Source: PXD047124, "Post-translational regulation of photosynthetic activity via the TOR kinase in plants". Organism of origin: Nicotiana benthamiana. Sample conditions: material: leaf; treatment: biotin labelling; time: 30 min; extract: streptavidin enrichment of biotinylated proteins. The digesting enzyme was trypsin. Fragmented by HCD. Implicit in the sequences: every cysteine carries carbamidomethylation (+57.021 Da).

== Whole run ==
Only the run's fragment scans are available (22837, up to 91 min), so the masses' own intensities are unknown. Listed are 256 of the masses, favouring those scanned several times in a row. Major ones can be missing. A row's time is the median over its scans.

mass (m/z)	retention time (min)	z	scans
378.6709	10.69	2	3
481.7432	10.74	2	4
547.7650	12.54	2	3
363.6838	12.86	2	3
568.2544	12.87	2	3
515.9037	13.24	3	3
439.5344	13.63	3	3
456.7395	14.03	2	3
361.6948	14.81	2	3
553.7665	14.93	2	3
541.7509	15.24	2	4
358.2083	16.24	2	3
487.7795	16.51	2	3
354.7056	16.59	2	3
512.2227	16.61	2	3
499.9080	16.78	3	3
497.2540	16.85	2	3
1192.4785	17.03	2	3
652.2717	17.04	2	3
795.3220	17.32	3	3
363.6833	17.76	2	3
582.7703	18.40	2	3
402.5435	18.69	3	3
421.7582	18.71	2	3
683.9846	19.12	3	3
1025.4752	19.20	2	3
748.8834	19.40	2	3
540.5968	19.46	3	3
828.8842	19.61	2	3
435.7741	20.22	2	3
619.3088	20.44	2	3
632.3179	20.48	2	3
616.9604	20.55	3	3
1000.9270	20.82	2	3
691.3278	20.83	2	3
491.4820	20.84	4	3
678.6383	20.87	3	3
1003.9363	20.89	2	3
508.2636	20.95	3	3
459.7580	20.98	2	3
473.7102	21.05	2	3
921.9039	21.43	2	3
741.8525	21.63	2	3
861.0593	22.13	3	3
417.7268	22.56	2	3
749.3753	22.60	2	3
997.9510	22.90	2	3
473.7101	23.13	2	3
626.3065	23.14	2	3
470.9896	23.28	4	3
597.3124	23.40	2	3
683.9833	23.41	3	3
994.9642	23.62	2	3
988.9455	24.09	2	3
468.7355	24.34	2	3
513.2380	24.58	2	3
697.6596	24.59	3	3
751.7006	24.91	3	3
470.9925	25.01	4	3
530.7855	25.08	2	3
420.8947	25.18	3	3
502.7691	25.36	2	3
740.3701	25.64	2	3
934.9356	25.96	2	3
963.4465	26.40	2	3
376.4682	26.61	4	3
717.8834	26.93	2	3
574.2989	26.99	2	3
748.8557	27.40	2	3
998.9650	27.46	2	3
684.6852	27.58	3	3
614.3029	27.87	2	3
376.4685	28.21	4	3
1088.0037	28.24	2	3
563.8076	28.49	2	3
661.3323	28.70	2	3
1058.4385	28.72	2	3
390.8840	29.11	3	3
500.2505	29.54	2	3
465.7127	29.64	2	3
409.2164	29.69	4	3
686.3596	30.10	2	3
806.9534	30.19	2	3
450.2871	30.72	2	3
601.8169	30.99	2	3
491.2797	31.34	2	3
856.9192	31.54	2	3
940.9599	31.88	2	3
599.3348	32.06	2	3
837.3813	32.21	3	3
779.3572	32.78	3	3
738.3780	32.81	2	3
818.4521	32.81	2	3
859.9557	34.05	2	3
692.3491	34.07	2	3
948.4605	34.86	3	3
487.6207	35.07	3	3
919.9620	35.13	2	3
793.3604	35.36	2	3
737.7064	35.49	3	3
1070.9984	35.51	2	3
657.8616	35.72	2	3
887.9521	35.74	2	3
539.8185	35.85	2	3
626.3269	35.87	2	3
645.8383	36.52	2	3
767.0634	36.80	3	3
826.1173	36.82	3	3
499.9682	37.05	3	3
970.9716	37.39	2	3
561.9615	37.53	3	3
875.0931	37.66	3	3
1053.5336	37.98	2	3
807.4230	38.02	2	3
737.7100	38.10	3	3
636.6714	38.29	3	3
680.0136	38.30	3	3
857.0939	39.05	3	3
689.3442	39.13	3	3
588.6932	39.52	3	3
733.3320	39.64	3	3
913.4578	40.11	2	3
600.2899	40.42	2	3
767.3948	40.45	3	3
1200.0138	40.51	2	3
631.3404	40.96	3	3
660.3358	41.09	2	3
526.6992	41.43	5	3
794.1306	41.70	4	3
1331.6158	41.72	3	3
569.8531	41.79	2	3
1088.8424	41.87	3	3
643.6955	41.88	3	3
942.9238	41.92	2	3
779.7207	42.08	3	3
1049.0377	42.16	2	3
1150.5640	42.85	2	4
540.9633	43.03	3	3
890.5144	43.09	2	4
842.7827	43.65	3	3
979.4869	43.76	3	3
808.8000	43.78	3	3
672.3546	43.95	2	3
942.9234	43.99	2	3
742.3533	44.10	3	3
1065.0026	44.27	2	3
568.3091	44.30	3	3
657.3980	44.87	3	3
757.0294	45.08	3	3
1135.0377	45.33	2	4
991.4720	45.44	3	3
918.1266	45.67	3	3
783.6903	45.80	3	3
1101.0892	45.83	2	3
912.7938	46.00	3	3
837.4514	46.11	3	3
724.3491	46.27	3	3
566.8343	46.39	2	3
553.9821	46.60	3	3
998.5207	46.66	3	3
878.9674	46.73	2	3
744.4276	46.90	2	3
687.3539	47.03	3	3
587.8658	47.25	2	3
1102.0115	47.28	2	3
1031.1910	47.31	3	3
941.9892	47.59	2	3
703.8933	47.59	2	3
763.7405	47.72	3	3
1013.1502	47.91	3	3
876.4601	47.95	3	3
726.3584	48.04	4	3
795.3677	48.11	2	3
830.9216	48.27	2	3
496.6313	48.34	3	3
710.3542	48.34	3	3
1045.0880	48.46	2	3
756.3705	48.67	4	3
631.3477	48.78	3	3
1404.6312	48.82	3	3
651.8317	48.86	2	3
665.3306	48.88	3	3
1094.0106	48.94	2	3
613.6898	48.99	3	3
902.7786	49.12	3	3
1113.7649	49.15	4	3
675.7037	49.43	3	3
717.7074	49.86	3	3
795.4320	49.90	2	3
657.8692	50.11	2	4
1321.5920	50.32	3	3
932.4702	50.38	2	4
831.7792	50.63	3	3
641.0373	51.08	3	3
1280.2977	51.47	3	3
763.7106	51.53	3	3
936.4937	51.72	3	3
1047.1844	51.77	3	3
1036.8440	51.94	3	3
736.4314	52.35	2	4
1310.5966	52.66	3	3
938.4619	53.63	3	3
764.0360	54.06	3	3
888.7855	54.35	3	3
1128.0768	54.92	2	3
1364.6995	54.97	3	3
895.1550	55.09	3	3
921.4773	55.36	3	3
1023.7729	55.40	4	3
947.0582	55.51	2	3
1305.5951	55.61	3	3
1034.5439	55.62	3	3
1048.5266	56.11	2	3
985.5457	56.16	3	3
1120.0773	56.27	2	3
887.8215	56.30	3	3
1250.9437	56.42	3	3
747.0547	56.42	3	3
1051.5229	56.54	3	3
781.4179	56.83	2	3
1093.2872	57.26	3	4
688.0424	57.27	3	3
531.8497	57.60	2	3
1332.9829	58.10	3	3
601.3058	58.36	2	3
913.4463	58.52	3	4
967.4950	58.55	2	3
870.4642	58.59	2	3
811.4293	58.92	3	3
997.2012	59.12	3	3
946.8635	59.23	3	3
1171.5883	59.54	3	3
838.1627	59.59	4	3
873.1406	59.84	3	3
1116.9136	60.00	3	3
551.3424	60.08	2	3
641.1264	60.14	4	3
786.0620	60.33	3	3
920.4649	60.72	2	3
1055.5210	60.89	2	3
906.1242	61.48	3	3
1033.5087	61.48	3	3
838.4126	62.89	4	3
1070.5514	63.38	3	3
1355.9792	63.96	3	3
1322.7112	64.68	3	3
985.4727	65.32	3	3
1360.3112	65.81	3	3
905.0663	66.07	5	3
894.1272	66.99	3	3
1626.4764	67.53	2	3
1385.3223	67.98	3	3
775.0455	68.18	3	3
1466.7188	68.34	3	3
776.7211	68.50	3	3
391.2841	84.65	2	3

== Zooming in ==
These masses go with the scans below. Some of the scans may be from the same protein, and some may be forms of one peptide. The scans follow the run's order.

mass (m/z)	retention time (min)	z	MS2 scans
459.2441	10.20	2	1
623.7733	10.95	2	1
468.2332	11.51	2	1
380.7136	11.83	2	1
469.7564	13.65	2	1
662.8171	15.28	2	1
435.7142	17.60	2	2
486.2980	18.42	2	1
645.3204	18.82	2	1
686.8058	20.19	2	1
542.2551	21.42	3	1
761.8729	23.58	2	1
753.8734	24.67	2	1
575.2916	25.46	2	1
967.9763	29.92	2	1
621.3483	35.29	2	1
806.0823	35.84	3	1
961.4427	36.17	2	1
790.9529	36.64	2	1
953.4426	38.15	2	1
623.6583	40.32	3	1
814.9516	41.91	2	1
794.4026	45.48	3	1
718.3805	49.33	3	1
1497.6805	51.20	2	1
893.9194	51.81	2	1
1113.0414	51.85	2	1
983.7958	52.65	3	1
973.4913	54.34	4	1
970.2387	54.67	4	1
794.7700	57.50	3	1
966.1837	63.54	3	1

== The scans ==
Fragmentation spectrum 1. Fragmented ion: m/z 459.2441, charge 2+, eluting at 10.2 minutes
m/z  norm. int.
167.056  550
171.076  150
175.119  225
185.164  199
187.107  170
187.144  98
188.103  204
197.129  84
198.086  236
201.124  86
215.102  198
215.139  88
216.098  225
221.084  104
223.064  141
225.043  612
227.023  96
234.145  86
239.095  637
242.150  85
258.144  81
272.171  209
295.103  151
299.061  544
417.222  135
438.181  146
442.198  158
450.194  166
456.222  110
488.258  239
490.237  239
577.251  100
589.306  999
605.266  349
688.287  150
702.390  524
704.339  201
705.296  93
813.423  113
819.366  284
Peptide matches:
* NTITAQNR, probability 99%
Source protein: Pectinesterase (LOC104215548, A0A1U7VP58, Nicotiana sylvestris)
Assignments: {"y1": 175.119, "a2": 188.103, "b2-H2O": 198.086, "b2": 216.098, "y3": 417.222, "y4": 488.258, "y5": 589.306, "y6": 702.390}

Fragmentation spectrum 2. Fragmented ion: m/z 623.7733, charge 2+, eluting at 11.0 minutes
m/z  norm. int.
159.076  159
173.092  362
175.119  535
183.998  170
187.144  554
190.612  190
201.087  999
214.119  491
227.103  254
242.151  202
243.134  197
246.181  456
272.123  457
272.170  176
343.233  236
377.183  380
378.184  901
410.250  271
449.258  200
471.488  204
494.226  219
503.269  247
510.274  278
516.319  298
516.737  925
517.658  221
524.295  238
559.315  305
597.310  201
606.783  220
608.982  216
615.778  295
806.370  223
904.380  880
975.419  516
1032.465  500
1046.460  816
Peptide matches:
* AEAAGNDDCPVK, probability 99%
Source protein: Eukaryotic translation initiation factor 2 subunit alpha-like (LOC104216694, A0A1U7VFH0, Nicotiana sylvestris)
Assignments: {"a2": 173.092, "b2": 201.087, "y2": 246.181, "b3": 272.123, "y3": 343.233, "y8": 904.380, "y9": 975.419, "y10": 1046.460}

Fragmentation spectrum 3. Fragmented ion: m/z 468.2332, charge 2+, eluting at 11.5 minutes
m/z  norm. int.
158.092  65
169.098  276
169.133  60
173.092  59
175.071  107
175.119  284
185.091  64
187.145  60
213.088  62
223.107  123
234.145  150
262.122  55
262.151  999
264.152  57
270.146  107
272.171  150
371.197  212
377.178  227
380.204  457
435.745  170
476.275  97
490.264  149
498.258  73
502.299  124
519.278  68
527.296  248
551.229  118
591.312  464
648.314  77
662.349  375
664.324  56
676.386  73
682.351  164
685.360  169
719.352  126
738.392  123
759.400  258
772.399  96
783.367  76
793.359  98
Peptide matches:
* YSSAPSAPR, probability 98%
Source protein: BRISC and BRCA1-A complex member 2 (LOC104210381, A0A1U7UN34, Nicotiana sylvestris)
Assignments: {"y1-NH3": 158.092, "y1": 175.119, "a2": 223.107, "y5^2": 264.152, "y2": 272.171, "y5": 527.296, "y7": 685.360, "y8": 772.399}

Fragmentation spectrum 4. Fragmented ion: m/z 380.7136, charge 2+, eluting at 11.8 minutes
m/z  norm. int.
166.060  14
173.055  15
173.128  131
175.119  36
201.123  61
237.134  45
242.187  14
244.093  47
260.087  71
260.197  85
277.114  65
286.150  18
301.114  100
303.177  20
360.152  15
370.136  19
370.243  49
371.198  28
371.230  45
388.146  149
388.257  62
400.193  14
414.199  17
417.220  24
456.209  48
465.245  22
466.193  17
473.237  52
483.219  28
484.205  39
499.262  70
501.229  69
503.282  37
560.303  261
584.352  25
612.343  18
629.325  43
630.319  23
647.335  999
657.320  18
Peptide matches:
* ISGDQLK, probability 99%
Source protein: phosphopyruvate hydratase (LOC104215959, A0A1U7VQN7, Nicotiana sylvestris)
Assignments: {"int(GD)": 173.055, "a2": 173.128, "b2": 201.123, "y2-H2O": 242.187, "int(DQ)": 244.093, "int(SGD)": 260.087, "y2": 260.197, "int(GDQ)": 301.114, "y3-H2O": 370.243, "y3-NH3": 371.230, "int(SGDQ)": 388.146, "y3": 388.257, "int(GDQL)": 414.199, "a5": 473.237, "b5-H2O": 483.219, "b5-NH3": 484.205, "b5": 501.229, "y4": 503.282, "y5": 560.303, "y6-H2O": 629.325, "y6": 647.335}

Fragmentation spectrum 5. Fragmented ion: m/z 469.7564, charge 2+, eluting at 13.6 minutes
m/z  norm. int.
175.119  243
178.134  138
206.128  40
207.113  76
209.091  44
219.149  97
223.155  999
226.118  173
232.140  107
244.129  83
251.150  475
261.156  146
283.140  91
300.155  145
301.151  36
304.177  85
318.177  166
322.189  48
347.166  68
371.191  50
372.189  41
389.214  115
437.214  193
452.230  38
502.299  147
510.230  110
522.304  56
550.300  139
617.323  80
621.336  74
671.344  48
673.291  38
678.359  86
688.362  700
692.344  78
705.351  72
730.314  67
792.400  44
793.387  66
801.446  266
Peptide matches:
* HIADLAGNK, probability 99%
Source protein: phosphopyruvate hydratase (LOC104215959, A0A1U7VQN7, Nicotiana sylvestris)
Assignments: {"a2": 223.155, "y2-NH3": 244.129, "b2": 251.150, "y2": 261.156, "int(IAD)": 300.155, "y3-NH3": 301.151, "b3-H2O": 304.177, "y3": 318.177, "b3": 322.189, "int(ADLA)": 371.191, "y4-NH3": 372.189, "y4": 389.214, "b4": 437.214, "y5": 502.299, "a5": 522.304, "b5": 550.300, "y6": 617.323, "b6": 621.336, "b7": 678.359, "y7": 688.362, "b8": 792.400, "y8": 801.446}

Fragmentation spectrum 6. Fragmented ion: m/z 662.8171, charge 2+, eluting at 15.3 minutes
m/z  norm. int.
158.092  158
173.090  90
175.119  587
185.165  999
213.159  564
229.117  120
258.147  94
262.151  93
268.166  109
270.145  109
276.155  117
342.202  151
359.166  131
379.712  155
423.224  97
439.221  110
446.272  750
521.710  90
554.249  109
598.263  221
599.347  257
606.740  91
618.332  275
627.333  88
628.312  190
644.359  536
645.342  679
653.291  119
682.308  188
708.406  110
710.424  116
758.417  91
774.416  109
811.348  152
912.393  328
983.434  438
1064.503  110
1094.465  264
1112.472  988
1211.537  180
Peptide matches:
* IVEATEQDYEK, probability 99%
Source protein: RuBisCO large subunit-binding protein subunit beta, chloroplastic-like (LOC104240245, A0A1U7XUK7, Nicotiana sylvestris)
Assignments: {"int(AT)": 173.090, "a2": 185.165, "b2": 213.159, "int(VE)": 229.117, "y2-H2O": 258.147, "y2": 276.155, "b3": 342.202, "y3": 439.221, "y4": 554.249, "y5": 682.308, "y6": 811.348, "y7": 912.393, "y8": 983.434, "y9-H2O": 1094.465, "y9": 1112.472, "y10": 1211.537}

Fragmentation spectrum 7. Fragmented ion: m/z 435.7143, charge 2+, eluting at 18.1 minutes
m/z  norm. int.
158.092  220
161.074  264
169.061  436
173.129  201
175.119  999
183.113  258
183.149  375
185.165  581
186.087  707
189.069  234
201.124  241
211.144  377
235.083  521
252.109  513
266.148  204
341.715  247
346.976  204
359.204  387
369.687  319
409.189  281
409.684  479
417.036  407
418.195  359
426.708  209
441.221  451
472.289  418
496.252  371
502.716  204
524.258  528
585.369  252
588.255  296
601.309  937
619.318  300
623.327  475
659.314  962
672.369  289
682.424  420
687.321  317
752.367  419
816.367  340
Peptide matches: unknown

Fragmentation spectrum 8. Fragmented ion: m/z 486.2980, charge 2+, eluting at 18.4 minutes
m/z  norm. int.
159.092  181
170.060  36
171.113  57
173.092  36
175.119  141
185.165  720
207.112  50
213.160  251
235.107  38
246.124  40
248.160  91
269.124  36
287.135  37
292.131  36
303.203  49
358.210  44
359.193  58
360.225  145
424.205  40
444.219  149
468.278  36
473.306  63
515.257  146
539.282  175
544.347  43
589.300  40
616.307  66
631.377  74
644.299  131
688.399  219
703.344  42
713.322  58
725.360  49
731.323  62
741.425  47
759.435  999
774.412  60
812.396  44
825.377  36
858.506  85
Peptide matches:
* LVAGSAIGGVK, probability 99%
Source protein: ELI3 (B8R6B6, Nicotiana benthamiana)
Assignments: {"int(VA)": 171.113, "a2": 185.165, "b2": 213.160, "int(AGSA)": 287.135, "y3": 303.203, "y4": 360.225, "y5": 473.306, "y6": 544.347, "y7": 631.377, "y8": 688.399, "y9-H2O": 741.425, "y9": 759.435, "y10": 858.506}
Probably mixed in: SRAEAESWYQTK, charge 3, m/z 485.90; its peaks: y2 248.160, b4 444.219, b5 515.257, y4 539.282, b6 644.299, y5 725.360, y6 812.396

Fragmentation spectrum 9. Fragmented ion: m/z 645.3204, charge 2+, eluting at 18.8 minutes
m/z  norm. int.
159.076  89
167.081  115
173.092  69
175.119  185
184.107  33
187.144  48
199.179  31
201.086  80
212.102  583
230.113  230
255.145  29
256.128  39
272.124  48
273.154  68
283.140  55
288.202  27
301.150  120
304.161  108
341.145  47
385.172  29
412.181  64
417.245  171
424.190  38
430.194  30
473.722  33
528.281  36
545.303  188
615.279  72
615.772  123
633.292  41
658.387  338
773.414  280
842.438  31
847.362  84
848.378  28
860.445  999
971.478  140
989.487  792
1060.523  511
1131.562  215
Peptide matches:
* GTAAESDLQLER, probability 99%
Source protein: Tubulin beta chain (LOC104210380, A0A1U7UXV3, Nicotiana sylvestris)
Assignments: {"b2": 159.076, "int(TA)": 173.092, "y1": 175.119, "int(AE)": 201.086, "b3-H2O": 212.102, "b3": 230.113, "int(AAE)": 272.124, "a4": 273.154, "b4-H2O": 283.140, "b4": 301.150, "y2": 304.161, "b5-H2O": 412.181, "y3": 417.245, "b5": 430.194, "y4-NH3": 528.281, "y4": 545.303, "y5": 658.387, "y6": 773.414, "y7-H2O": 842.438, "y7": 860.445, "y8-H2O": 971.478, "y8": 989.487, "y9": 1060.523, "y10": 1131.562}

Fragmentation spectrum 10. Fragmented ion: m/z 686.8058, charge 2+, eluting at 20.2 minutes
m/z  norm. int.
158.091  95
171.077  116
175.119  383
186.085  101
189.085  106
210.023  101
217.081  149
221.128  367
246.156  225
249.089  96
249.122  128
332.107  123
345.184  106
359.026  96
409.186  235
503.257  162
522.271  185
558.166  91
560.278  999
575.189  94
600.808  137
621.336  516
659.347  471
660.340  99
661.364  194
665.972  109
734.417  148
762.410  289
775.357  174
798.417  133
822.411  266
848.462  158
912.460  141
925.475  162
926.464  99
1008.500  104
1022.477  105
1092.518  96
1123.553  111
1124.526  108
Peptide matches:
* TDDENIYISM[Oxidation]R, probability 99%
Source protein: Uncharacterized protein LOC104218509 (LOC104218509, A0A1U7VGW7, Nicotiana sylvestris)
Assignments: {"y1-NH3": 158.091, "y1": 175.119, "a2": 189.085, "b2": 217.081, "b3": 332.107, "y3": 409.186, "y4": 522.271, "b5-NH3": 558.166, "b5": 575.189, "y5-CH4SO": 621.336, "y6-CH4SO": 734.417, "y6": 798.417, "y7-CH4SO": 848.462, "y7": 912.460}

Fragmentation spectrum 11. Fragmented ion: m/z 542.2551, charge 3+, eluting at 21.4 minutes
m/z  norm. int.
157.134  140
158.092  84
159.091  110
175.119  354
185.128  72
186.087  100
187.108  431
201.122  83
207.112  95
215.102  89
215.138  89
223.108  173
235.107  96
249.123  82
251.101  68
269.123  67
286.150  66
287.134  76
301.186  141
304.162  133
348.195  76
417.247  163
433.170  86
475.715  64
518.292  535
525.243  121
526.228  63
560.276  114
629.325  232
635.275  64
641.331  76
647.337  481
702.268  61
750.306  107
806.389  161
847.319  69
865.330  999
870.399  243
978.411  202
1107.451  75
Peptide matches:
* YAREDDDLETLER, probability 99%
Source protein: Transmembrane 9 superfamily member (LOC104243180, A0A1U7XXD0, Nicotiana sylvestris)
Assignments: {"y1-NH3": 158.092, "y1": 175.119, "a2": 207.112, "int(TL)": 215.138, "b2": 235.107, "y2-H2O": 286.150, "y2-NH3": 287.134, "y2": 304.162, "y3": 417.247, "b7^2": 433.170, "y4": 518.292, "y5-H2O": 629.325, "b5": 635.275, "y5": 647.337, "b6": 750.306, "b7-H2O": 847.319, "b7": 865.330, "b8": 978.411, "b9": 1107.451}

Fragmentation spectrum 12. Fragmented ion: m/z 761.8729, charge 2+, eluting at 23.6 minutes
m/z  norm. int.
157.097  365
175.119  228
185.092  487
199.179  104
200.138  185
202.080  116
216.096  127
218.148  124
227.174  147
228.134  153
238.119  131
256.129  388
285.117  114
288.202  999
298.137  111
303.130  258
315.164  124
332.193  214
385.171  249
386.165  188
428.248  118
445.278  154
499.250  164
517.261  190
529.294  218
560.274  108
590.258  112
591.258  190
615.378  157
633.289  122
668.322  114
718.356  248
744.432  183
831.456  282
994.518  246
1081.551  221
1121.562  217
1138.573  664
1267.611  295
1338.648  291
Peptide matches: unassigned

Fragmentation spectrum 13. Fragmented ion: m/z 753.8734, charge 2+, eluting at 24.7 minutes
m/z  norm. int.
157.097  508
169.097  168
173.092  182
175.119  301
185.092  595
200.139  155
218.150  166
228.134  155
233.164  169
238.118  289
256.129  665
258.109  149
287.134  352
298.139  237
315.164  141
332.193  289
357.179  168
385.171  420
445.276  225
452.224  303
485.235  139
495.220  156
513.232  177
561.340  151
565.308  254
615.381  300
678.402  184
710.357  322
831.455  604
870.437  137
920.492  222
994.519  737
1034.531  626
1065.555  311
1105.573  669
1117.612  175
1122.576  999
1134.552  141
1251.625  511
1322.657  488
Peptide matches:
* SPAEGAYSEGLLNAK, probability 99%
Source protein: Uncharacterized protein LOC104218509 (LOC104218509, A0A1U7VGW7, Nicotiana sylvestris)
Assignments: {"a2": 157.097, "int(PA)": 169.097, "b2": 185.092, "y2-H2O": 200.139, "y2": 218.150, "a3": 228.134, "b3-H2O": 238.118, "b3": 256.129, "int(AEG)": 258.109, "int(PAE)": 298.139, "y3-NH3": 315.164, "y3": 332.193, "a4": 357.179, "b4": 385.171, "y4": 445.276, "a6": 485.235, "b6-H2O": 495.220, "b6": 513.232, "y6": 615.381, "y14^2": 710.357, "y8": 831.455, "y9": 994.519, "y10": 1065.555, "y11": 1122.576, "y12": 1251.625, "y13": 1322.657}

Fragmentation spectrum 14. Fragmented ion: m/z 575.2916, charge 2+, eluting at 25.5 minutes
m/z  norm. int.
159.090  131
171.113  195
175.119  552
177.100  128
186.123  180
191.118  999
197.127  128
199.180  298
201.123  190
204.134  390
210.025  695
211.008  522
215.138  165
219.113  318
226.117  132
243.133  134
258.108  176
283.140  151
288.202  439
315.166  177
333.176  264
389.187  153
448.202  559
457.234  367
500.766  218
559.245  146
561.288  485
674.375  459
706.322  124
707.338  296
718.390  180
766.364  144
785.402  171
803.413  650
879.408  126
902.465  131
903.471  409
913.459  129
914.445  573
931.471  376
Peptide matches:
* AFQELIDEGK, probability 99%
Source protein: Aldo-keto reductase (LOC104220783, A0A1U7VYH2, Nicotiana sylvestris)
Assignments: {"y2-H2O": 186.123, "a2": 191.118, "y2": 204.134, "int(EL-CO)": 215.138, "b2": 219.113, "int(EL)": 243.133, "int(QE)": 258.108, "y3-H2O": 315.166, "y3": 333.176, "y4": 448.202, "y8-H2O^2": 457.234, "y5": 561.288, "y6": 674.375, "y7-H2O": 785.402, "y7": 803.413, "y8-H2O": 913.459, "y8-NH3": 914.445, "y8": 931.471}

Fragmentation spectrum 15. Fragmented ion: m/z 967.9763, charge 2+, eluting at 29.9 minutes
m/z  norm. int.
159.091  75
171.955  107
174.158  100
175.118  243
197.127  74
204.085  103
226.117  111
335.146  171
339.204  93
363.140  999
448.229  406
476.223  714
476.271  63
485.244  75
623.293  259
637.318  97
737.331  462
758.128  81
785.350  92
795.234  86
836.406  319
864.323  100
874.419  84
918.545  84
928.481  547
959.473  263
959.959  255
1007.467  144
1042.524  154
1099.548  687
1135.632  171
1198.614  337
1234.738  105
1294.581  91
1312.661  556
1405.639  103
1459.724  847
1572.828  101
Peptide matches:
* AN[Ammonia-loss]GHIFNVGNPNNEVTVR, probability 35%
Source protein: UDP-glucuronate decarboxylase (LOC107787076, A0A1S3ZI20, Nicotiana tabacum), if the peptide is right
Assignments: {"y1": 175.118, "a4": 335.146, "b4": 363.140, "a5": 448.229, "b5": 476.223, "b6": 623.293, "b7": 737.331, "b8": 836.406, "y8": 928.481, "b10": 1007.467, "y9": 1042.524, "y10": 1099.548, "y11": 1198.614, "y12": 1312.661, "y13": 1459.724}

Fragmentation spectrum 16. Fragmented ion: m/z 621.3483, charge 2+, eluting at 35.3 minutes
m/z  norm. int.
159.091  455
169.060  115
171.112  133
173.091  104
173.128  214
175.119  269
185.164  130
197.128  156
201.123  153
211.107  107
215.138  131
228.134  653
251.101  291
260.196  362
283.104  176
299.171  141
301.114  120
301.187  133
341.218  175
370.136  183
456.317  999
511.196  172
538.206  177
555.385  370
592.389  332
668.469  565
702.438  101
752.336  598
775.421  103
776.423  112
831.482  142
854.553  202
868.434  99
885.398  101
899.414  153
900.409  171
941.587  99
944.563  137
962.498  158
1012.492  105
Peptide matches:
* EGNSWIVPVLK, probability 99%
Source protein: 3-hydroxyisobutyryl-CoA hydrolase (LOC104224080, A0A1U7W9Q9, Nicotiana sylvestris)
Assignments: {"imm. W": 159.091, "b2-H2O": 169.060, "int(VP)": 197.128, "y2": 260.196, "b3-H2O": 283.104, "b3": 301.114, "b4-H2O": 370.136, "y4": 456.317, "y5": 555.385, "y6": 668.469, "y7": 854.553, "y8": 941.587}
Probably mixed in: LGQLESLEILK, charge 2, m/z 621.87; its peaks: b2 171.112, b3 299.171, y6 702.438, y7 831.482, y8 944.563

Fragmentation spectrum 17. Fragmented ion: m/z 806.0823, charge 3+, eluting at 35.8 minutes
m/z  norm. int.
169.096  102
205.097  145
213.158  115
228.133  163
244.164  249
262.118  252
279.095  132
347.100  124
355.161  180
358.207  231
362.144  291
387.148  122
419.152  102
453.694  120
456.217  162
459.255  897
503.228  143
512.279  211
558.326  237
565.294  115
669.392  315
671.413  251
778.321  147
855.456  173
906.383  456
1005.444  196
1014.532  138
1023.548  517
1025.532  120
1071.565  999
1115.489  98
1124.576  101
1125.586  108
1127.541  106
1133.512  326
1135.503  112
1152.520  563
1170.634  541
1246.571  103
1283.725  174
Peptide matches:
* LTTEM[Oxidation]GEQVQIVGDDLLVTNPK, probability 99%
Source protein: phosphopyruvate hydratase (LOC104215959, A0A1U7VQN7, Nicotiana sylvestris)
Assignments: {"int(IV)": 213.158, "int(QV)": 228.133, "y2": 244.164, "y3": 358.207, "int(VGDD)": 387.148, "y4": 459.255, "y5": 558.326, "y6": 671.413, "b7": 778.321, "b8": 906.383, "b9": 1005.444, "y9": 1014.532, "y10": 1071.565, "b10-H2O": 1115.489, "b10": 1133.512, "y11": 1170.634, "y12": 1283.725}

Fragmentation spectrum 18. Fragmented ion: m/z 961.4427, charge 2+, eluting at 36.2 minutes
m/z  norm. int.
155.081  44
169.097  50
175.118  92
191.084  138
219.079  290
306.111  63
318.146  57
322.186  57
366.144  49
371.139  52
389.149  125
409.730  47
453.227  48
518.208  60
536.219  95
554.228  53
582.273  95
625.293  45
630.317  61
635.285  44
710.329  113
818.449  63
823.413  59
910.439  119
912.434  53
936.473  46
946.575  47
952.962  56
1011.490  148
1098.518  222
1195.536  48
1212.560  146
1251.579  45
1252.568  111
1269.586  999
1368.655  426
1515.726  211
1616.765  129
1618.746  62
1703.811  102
Peptide matches:
* M[Oxidation]ASTFVGNSTSIQEMFR, probability 99%
Source protein: a variant or close relative of Tubulin beta chain (LOC104220410, A0A1U7VT94, Nicotiana sylvestris)
Assignments: {"b2-CH4SO": 155.081, "y1": 175.118, "a2": 191.084, "b2": 219.079, "b3": 306.111, "y2": 322.186, "b4-H2O": 389.149, "y3": 453.227, "b5-H2O": 536.219, "b5": 554.228, "y4": 582.273, "b6-H2O": 635.285, "y6": 823.413, "y7": 910.439, "y8": 1011.490, "y9": 1098.518, "b12-NH3": 1195.536, "b12": 1212.560, "y11-H2O": 1251.579, "y11-NH3": 1252.568, "y11": 1269.586, "y12": 1368.655, "y13": 1515.726, "y14": 1616.765, "y15": 1703.811}

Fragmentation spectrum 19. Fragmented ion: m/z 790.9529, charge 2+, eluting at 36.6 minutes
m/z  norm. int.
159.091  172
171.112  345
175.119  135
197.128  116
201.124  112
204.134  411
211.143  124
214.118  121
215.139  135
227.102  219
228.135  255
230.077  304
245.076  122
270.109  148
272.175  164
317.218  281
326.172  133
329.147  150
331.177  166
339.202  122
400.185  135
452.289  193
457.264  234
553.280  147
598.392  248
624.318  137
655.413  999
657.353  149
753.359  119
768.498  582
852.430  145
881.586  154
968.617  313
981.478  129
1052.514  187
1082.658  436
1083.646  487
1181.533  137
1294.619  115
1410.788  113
Peptide matches:
* AVN[Deamidated]NVNSIIGPALIGK, probability 50%
* AVNN[Deamidated]VNSIIGPALIGK, probability 50%
The peaks do not settle the modification site.
Source protein: phosphopyruvate hydratase (LOC104215959, A0A1U7VQN7, Nicotiana sylvestris)
Assignments (best match): {"b2": 171.112, "int(SI)": 201.124, "y2": 204.134, "int(NV)": 214.118, "int(N[Deamidated]N)": 230.077, "y3": 317.218, "int(VN[Deamidated]N)": 329.147, "int(IGPA)": 339.202, "b4": 400.185, "int(PALIG)": 452.289, "y6": 598.392, "y7": 655.413, "y8": 768.498, "y9": 881.586, "y10": 968.617, "y11": 1082.658, "y14": 1410.788}

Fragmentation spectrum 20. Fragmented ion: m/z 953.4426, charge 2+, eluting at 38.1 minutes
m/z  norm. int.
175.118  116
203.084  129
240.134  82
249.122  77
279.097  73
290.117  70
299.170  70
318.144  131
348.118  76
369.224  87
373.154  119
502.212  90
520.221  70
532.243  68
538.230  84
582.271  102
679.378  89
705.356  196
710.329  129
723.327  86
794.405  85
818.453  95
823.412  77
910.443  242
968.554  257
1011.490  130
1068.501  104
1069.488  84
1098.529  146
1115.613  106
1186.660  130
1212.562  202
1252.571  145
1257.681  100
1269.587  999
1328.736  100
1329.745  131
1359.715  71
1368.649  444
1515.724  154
Against scan 18, this peptide measures about 16.00 Da lighter. Recurring here: that scan's y4, y6, y7, y8, y9, y11, y12 and y13. Shifted by that mass: that scan's b2 to 203.084, b3 to 290.117, b5 to 538.230.
Peptide matches:
* MASTFVGNSTSIQEMFR, probability 99%
Source protein: a variant or close relative of Tubulin beta chain (LOC104220410, A0A1U7VT94, Nicotiana sylvestris)
Assignments: {"y1": 175.118, "b2": 203.084, "int(TF)": 249.122, "b3": 290.117, "b4-H2O": 373.154, "b5-H2O": 520.221, "b5": 538.230, "y4": 582.271, "y5": 710.329, "y6": 823.412, "y7": 910.443, "y8": 1011.490, "y9": 1098.529, "y10": 1212.562, "y11-NH3": 1252.571, "y11": 1269.587, "y12": 1368.649, "y13": 1515.724}

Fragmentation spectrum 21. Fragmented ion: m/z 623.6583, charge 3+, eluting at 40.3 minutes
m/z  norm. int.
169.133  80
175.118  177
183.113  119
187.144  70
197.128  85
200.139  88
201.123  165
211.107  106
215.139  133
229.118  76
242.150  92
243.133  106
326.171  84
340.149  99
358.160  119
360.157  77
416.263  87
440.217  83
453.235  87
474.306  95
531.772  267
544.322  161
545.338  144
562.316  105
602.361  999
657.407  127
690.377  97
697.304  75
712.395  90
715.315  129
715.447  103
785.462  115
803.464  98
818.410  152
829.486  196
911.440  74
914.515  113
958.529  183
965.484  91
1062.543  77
Peptide matches:
* EVELEDPVENIGASLVR, probability 99%
Source protein: RuBisCO large subunit-binding protein subunit beta, chloroplastic-like (LOC104240245, A0A1U7XUK7, Nicotiana sylvestris)
Assignments: {"int(PV-CO)": 169.133, "y1": 175.118, "int(PV)": 197.128, "a2": 201.123, "b2-H2O": 211.107, "int(EL-CO)": 215.139, "b2": 229.118, "int(IGA)": 242.150, "int(EL)": 243.133, "int(PVE)": 326.171, "b3-H2O": 340.149, "b3": 358.160, "b4-H2O": 453.235, "y4": 474.306, "y5": 545.338, "y6": 602.361, "b6-H2O": 697.304, "b6": 715.315, "y7": 715.447, "y8": 829.486, "b8": 911.440, "y9": 958.529}

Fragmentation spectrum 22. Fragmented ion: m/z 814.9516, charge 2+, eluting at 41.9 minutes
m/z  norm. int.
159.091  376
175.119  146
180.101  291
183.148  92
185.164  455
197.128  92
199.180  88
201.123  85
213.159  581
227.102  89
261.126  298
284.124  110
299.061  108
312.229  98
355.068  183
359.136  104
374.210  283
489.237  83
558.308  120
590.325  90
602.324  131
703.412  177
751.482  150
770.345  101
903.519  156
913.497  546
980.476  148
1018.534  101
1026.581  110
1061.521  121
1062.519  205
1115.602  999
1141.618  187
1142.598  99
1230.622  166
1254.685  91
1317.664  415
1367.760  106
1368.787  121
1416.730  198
Peptide matches:
* LVVSDPDSILNSLTR, probability 90%
Source protein: Eukaryotic translation initiation factor 2 subunit alpha-like (LOC104216694, A0A1U7VFH0, Nicotiana sylvestris)
Assignments: {"y1": 175.119, "a2": 185.164, "int(SI)": 201.123, "b2": 213.159, "b3": 312.229, "y10^2": 558.308, "y5": 590.325, "y6": 703.412, "y8": 903.519, "y10": 1115.602, "y11": 1230.622, "y12": 1317.664, "y13": 1416.730}

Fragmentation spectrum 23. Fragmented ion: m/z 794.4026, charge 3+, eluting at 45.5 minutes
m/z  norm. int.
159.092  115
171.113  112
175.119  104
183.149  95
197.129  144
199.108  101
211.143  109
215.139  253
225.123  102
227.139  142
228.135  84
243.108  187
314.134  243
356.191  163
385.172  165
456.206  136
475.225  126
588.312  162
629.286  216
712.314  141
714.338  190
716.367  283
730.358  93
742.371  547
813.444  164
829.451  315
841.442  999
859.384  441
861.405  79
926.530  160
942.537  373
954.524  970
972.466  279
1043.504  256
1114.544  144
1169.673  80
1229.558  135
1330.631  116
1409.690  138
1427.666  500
Peptide matches:
* RDEDLLVLPTDAALFEDSSFK, probability 99%
Source protein: Probable L-ascorbate peroxidase 6, chloroplastic isoform X1 (LOC104233186, A0A1U7XEF1, Nicotiana sylvestris)
Assignments: {"int(PT-CO)": 171.113, "int(LP-CO)": 183.149, "int(PT)": 199.108, "int(LP)": 211.143, "int(PTD)": 314.134, "int(PTDA)": 385.172, "int(PTDAA)": 456.206, "b5": 629.286, "y6": 712.314, "y13^2": 714.338, "b6": 742.371, "a7": 813.444, "b7": 841.442, "y7": 859.384, "a8": 926.530, "b8": 954.524, "y8": 972.466, "y9": 1043.504, "y10": 1114.544, "y11": 1229.558, "y13": 1427.666}

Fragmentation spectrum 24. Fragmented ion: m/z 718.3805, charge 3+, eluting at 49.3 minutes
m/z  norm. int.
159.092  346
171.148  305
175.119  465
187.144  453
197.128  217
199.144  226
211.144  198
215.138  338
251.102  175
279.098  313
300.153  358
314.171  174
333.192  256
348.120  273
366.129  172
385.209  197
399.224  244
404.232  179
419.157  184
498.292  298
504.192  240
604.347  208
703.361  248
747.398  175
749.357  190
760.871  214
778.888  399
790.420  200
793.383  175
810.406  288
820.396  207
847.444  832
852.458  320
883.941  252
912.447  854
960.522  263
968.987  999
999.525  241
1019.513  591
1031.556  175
Peptide matches:
* VVDALVPLAEM[Oxidation]FNYVSTLR, probability 90%
Source protein: Elongation factor G, chloroplastic (LOC104240659, A0A1U7XP58, Nicotiana sylvestris)
Assignments: {"a2": 171.148, "y1": 175.119, "b2": 199.144, "int(DAL)": 300.153, "b3": 314.171, "int(AEM[Oxidation])": 348.120, "b4": 385.209, "int(VDAL)": 399.224, "b5": 498.292, "y13^2": 778.888, "y7": 852.458, "y17-H2O^2": 968.987, "y8": 999.525}

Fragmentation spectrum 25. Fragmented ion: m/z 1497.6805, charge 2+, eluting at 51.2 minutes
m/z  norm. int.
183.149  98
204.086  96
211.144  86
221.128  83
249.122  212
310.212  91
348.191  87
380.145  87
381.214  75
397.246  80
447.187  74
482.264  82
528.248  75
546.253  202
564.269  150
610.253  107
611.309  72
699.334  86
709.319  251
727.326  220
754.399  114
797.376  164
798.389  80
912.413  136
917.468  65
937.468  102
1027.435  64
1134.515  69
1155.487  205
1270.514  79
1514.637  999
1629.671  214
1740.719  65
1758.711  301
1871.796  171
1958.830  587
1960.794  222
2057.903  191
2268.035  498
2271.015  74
Peptide matches:
* TFVSEYPIVSIEDPFDQDDWETYAK, probability 99%
Source protein: phosphopyruvate hydratase (LOC104215959, A0A1U7VQN7, Nicotiana sylvestris)
Assignments: {"int(PI-CO)": 183.149, "int(PI)": 211.144, "a2": 221.128, "b2": 249.122, "int(PIV)": 310.212, "b3": 348.191, "int(SEY)": 380.145, "y3": 381.214, "int(PIVS)": 397.246, "y4": 482.264, "b5-H2O": 546.253, "b5": 564.269, "y5": 611.309, "a6": 699.334, "b6-H2O": 709.319, "b6": 727.326, "y6": 797.376, "y7": 912.413, "b8": 937.468, "y8": 1027.435, "y19^2": 1134.515, "y9": 1155.487, "y10": 1270.514, "y12": 1514.637, "y13": 1629.671, "y14-H2O": 1740.719, "y14": 1758.711, "y15": 1871.796, "y16": 1958.830, "y17": 2057.903, "y19": 2268.035}

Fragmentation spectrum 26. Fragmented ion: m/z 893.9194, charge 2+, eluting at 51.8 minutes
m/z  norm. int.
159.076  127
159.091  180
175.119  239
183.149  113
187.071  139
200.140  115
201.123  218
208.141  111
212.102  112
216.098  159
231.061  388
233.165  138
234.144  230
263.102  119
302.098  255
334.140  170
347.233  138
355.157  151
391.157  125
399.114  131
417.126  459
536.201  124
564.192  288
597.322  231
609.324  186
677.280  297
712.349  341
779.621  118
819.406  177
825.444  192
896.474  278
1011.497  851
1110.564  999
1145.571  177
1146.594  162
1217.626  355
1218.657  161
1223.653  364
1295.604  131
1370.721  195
Peptide matches:
* DDADFLVDALDYSISK, probability 99%
Source protein: alanine--glyoxylate transaminase (LOC104228384, A0A1U7WGR1, Nicotiana sylvestris)
Assignments: {"int(DA-CO)": 159.076, "int(DA)": 187.071, "int(SI)": 201.123, "b2": 231.061, "y2": 234.144, "int(DF)": 263.102, "b3": 302.098, "int(ADF)": 334.140, "y3": 347.233, "b4-H2O": 399.114, "b4": 417.126, "a5": 536.201, "b5": 564.192, "y5": 597.322, "b6": 677.280, "y6": 712.349, "y7": 825.444, "y8": 896.474, "y9": 1011.497, "y10": 1110.564, "y11": 1223.653, "y12": 1370.721}

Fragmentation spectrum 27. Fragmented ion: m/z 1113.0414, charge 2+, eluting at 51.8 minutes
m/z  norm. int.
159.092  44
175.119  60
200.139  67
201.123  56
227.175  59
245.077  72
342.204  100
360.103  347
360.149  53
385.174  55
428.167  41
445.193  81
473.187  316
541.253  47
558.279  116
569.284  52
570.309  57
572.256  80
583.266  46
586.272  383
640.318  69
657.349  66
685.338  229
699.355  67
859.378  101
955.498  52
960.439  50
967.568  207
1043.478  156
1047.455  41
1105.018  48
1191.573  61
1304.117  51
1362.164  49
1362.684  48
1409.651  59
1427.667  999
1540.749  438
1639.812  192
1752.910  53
Relative to scan 23, this peptide measures about 156.12 Da lighter. The peaks in common include that scan's y7 and y13. Shifted by that mass: scan 23's b7 to 685.338 (b6 here).
Peptide matches:
* DEDLLVLPTDAALFEDSSFK, probability 90%
Source protein: Probable L-ascorbate peroxidase 6, chloroplastic isoform X1 (LOC104233186, A0A1U7XEF1, Nicotiana sylvestris)
Assignments: {"int(LL)": 227.175, "b2": 245.077, "int(DLL)": 342.204, "b3": 360.103, "int(PTDA)": 385.174, "a4": 445.193, "b4": 473.187, "a5": 558.279, "y5": 583.266, "b5": 586.272, "a6": 657.349, "b6": 685.338, "y7": 859.378, "y13-H2O": 1409.651, "y13": 1427.667, "y14": 1540.749, "y15": 1639.812, "y16": 1752.910}

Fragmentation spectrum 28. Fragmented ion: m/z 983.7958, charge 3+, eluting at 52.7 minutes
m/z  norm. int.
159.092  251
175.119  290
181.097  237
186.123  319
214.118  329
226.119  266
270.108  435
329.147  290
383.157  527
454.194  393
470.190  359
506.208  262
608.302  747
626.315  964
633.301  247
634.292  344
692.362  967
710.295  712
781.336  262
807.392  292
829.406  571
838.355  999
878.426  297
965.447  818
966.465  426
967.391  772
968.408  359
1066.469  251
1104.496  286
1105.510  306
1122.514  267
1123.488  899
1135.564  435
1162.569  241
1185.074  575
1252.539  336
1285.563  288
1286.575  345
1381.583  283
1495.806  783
Peptide matches:
* NVDPTVPIFNLEDIEEGVEGAGFDDEK picked at isotope +1, probability 90%
Source protein: Cellulose synthase (LOC104245471, A0A1U7YBQ4, Nicotiana sylvestris)
Assignments: {"a2": 186.123, "b2": 214.118, "b3": 329.147, "y4": 506.208, "b6-H2O": 608.302, "b6": 626.315, "y6": 710.295, "y7": 781.336, "y8": 838.355, "y9": 967.391, "y10": 1066.469, "y20-H2O^2": 1104.496, "y11": 1123.488, "y12": 1252.539, "y13": 1381.583}

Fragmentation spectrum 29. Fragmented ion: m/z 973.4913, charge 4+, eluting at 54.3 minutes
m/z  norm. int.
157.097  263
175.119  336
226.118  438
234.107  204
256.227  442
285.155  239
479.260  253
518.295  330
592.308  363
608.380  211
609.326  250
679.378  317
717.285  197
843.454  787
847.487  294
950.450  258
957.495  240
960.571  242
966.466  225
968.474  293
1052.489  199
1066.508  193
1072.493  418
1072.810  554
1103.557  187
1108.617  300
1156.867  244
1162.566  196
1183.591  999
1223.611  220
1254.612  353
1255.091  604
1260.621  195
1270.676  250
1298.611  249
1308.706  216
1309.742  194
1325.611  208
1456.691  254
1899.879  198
Peptide matches: unassigned

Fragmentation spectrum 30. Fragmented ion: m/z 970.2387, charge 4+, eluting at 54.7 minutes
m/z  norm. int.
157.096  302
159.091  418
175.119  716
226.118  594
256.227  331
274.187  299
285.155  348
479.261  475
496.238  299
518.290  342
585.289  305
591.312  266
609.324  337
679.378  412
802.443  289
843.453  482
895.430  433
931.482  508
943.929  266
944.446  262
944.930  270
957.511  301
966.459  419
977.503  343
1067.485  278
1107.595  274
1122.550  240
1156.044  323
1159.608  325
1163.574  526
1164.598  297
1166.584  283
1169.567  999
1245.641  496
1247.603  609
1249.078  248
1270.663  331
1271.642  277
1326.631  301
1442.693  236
Peptide matches:
* GVQPLLDAVVDYLPSPVDLPAM[Oxidation]QGTDPDNPEVTIER picked at isotope +1, probability 75%
Source protein: Elongation factor G, chloroplastic (LOC104240659, A0A1U7XP58, Nicotiana sylvestris), if the peptide is right
Assignments: {"b2": 157.096, "y1": 175.119, "b3": 285.155, "y8^2": 479.261, "int(PSPVD)": 496.238, "y4": 518.290, "y10^2": 585.289, "int(PSPVDL)": 609.324, "y7": 843.453, "y8": 957.511, "b11": 1107.595, "y10": 1169.567, "y23^2": 1247.603, "b12": 1270.663, "y13": 1442.693}

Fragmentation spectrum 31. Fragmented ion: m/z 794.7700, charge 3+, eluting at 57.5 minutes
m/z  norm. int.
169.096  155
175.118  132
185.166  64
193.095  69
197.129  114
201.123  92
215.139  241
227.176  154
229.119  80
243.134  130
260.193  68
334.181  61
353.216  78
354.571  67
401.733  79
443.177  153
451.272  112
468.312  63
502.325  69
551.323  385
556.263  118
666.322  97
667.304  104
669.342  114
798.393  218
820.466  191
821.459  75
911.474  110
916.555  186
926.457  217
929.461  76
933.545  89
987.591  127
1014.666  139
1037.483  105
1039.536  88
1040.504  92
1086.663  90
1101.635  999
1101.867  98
Peptide matches:
* ELPSEELLEQLPALQQLLYR, probability 99%
Source protein: Clathrin assembly protein At2g01600 (LOC104226972, A0A1U7WRT1, Nicotiana sylvestris)
Assignments: {"int(PA)": 169.096, "y1": 175.118, "a2": 215.139, "int(LL)": 227.176, "b2": 243.134, "int(PSEE)": 443.177, "y3": 451.272, "y9^2": 551.323, "b5": 556.263, "b6-H2O": 667.304, "int(PSEELL)": 669.342, "b7": 798.393, "y6": 820.466, "b8": 911.474, "y7": 933.545, "b9": 1040.504, "y9": 1101.635}

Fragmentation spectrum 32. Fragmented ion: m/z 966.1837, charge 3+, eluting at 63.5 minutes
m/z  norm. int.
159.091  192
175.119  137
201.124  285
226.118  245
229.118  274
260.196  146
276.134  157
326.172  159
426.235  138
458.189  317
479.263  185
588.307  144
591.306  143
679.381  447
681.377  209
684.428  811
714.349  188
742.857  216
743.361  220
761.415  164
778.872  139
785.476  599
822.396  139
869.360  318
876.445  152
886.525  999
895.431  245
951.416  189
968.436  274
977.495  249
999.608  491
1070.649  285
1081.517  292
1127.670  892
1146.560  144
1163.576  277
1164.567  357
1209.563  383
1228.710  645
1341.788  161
Peptide matches:
* DLNDPENAVIGAFAGALTGAITTPLDVIK, probability 99%
Source protein: S-adenosylmethionine carrier 1, chloroplastic/mitochondrial isoform X1 (LOC104239179, A0A1U7XMC8, Nicotiana sylvestris)
Assignments: {"a2": 201.124, "b2": 229.118, "y2": 260.196, "int(GAF)": 276.134, "int(PLD)": 326.172, "b4": 458.189, "y6": 684.428, "y7": 785.476, "b8": 869.360, "y8": 886.525, "b9-NH3": 951.416, "b9": 968.436, "y9": 999.608, "y10": 1070.649, "b10": 1081.517, "y11": 1127.670, "b12": 1209.563, "y12": 1228.710, "y13": 1341.788}

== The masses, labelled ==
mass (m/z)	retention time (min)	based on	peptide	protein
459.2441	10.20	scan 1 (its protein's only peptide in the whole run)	NTITAQNR	Pectinesterase (A0A1U7VP58) (rests on one peptide)
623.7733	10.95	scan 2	AEAAGNDDCPVK	Eukaryotic translation initiation factor 2 subunit alpha-like (A0A1U7VFH0)
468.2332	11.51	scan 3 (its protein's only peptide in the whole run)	YSSAPSAPR	BRISC and BRCA1-A complex member 2 (A0A1U7UN34) (rests on one peptide)
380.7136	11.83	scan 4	ISGDQLK	phosphopyruvate hydratase (A0A1U7VQN7)
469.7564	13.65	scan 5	HIADLAGNK	phosphopyruvate hydratase (A0A1U7VQN7)
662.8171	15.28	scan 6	IVEATEQDYEK	RuBisCO large subunit-binding protein subunit beta, chloroplastic-like (A0A1U7XUK7)
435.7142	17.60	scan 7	unknown	-
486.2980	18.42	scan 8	LVAGSAIGGVK	ELI3 (B8R6B6)
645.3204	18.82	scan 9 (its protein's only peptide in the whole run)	GTAAESDLQLER	Tubulin beta chain (A0A1U7UXV3) (rests on one peptide)
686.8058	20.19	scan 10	TDDENIYISM[Oxidation]R	Uncharacterized protein LOC104218509 (A0A1U7VGW7)
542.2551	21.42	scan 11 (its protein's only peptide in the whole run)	YAREDDDLETLER	Transmembrane 9 superfamily member (A0A1U7XXD0) (rests on one peptide)
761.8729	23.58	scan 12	unknown	-
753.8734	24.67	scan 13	SPAEGAYSEGLLNAK	Uncharacterized protein LOC104218509 (A0A1U7VGW7)
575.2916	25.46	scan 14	AFQELIDEGK	Aldo-keto reductase (A0A1U7VYH2)
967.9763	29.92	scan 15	AN[Ammonia-loss]GHIFNVGNPNNEVTVR (only a guess)	UDP-glucuronate decarboxylase (A0A1S3ZI20), if the peptide is right
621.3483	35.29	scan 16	EGNSWIVPVLK	3-hydroxyisobutyryl-CoA hydrolase (A0A1U7W9Q9)
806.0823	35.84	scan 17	LTTEM[Oxidation]GEQVQIVGDDLLVTNPK	phosphopyruvate hydratase (A0A1U7VQN7)
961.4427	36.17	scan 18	M[Oxidation]ASTFVGNSTSIQEMFR	a variant or close relative of Tubulin beta chain (A0A1U7VT94)
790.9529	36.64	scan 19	AVN[Deamidated]NVNSIIGPALIGK (site uncertain)	phosphopyruvate hydratase (A0A1U7VQN7)
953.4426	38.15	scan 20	MASTFVGNSTSIQEMFR	a variant or close relative of Tubulin beta chain (A0A1U7VT94)
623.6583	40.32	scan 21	EVELEDPVENIGASLVR	RuBisCO large subunit-binding protein subunit beta, chloroplastic-like (A0A1U7XUK7)
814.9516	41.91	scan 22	LVVSDPDSILNSLTR	Eukaryotic translation initiation factor 2 subunit alpha-like (A0A1U7VFH0)
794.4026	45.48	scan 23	RDEDLLVLPTDAALFEDSSFK	Probable L-ascorbate peroxidase 6, chloroplastic isoform X1 (A0A1U7XEF1)
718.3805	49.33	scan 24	VVDALVPLAEM[Oxidation]FNYVSTLR	Elongation factor G, chloroplastic (A0A1U7XP58)
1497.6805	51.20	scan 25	TFVSEYPIVSIEDPFDQDDWETYAK	phosphopyruvate hydratase (A0A1U7VQN7)
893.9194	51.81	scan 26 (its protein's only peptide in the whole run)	DDADFLVDALDYSISK	alanine--glyoxylate transaminase (A0A1U7WGR1) (rests on one peptide)
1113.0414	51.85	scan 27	DEDLLVLPTDAALFEDSSFK	Probable L-ascorbate peroxidase 6, chloroplastic isoform X1 (A0A1U7XEF1)
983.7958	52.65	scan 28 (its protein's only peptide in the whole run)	NVDPTVPIFNLEDIEEGVEGAGFDDEK picked at isotope +1	Cellulose synthase (A0A1U7YBQ4) (rests on one peptide)
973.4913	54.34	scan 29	unknown	-
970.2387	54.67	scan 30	GVQPLLDAVVDYLPSPVDLPAM[Oxidation]QGTDPDNPEVTIER picked at isotope +1 (uncertain)	Elongation factor G, chloroplastic (A0A1U7XP58), if the peptide is right
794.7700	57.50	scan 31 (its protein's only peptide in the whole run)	ELPSEELLEQLPALQQLLYR	Clathrin assembly protein At2g01600 (A0A1U7WRT1) (rests on one peptide)
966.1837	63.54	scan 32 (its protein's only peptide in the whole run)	DLNDPENAVIGAFAGALTGAITTPLDVIK	S-adenosylmethionine carrier 1, chloroplastic/mitochondrial isoform X1 (A0A1U7XMC8) (rests on one peptide)

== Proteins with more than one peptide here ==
- Scans 2 and 22: 2 peptides of Eukaryotic translation initiation factor 2 subunit alpha-like (LOC104216694, A0A1U7VFH0, Nicotiana sylvestris). These scans cover residues 151-165 and 231-242 of its 343 residues.
- Scans 4, 5, 17, 19 and 25: 5 peptides of phosphopyruvate hydratase (LOC104215959, A0A1U7VQN7, Nicotiana sylvestris). These scans cover residues 66-81, 138-146, 278-284 and 289-335 of its 444 residues.
- Scans 6 and 21: 2 peptides of RuBisCO large subunit-binding protein subunit beta, chloroplastic-like (LOC104240245, A0A1U7XUK7, Nicotiana sylvestris). These scans cover residues 119-135 and 411-421 of its 605 residues.
- Scans 10 and 13: 2 peptides of Uncharacterized protein LOC104218509 (LOC104218509, A0A1U7VGW7, Nicotiana sylvestris). These scans cover residues 127-141 and 191-201 of its 293 residues.
- Scans 23 and 27: 2 peptides of Probable L-ascorbate peroxidase 6, chloroplastic isoform X1 (LOC104233186, A0A1U7XEF1, Nicotiana sylvestris). These scans cover residues 305-325 of its 435 residues.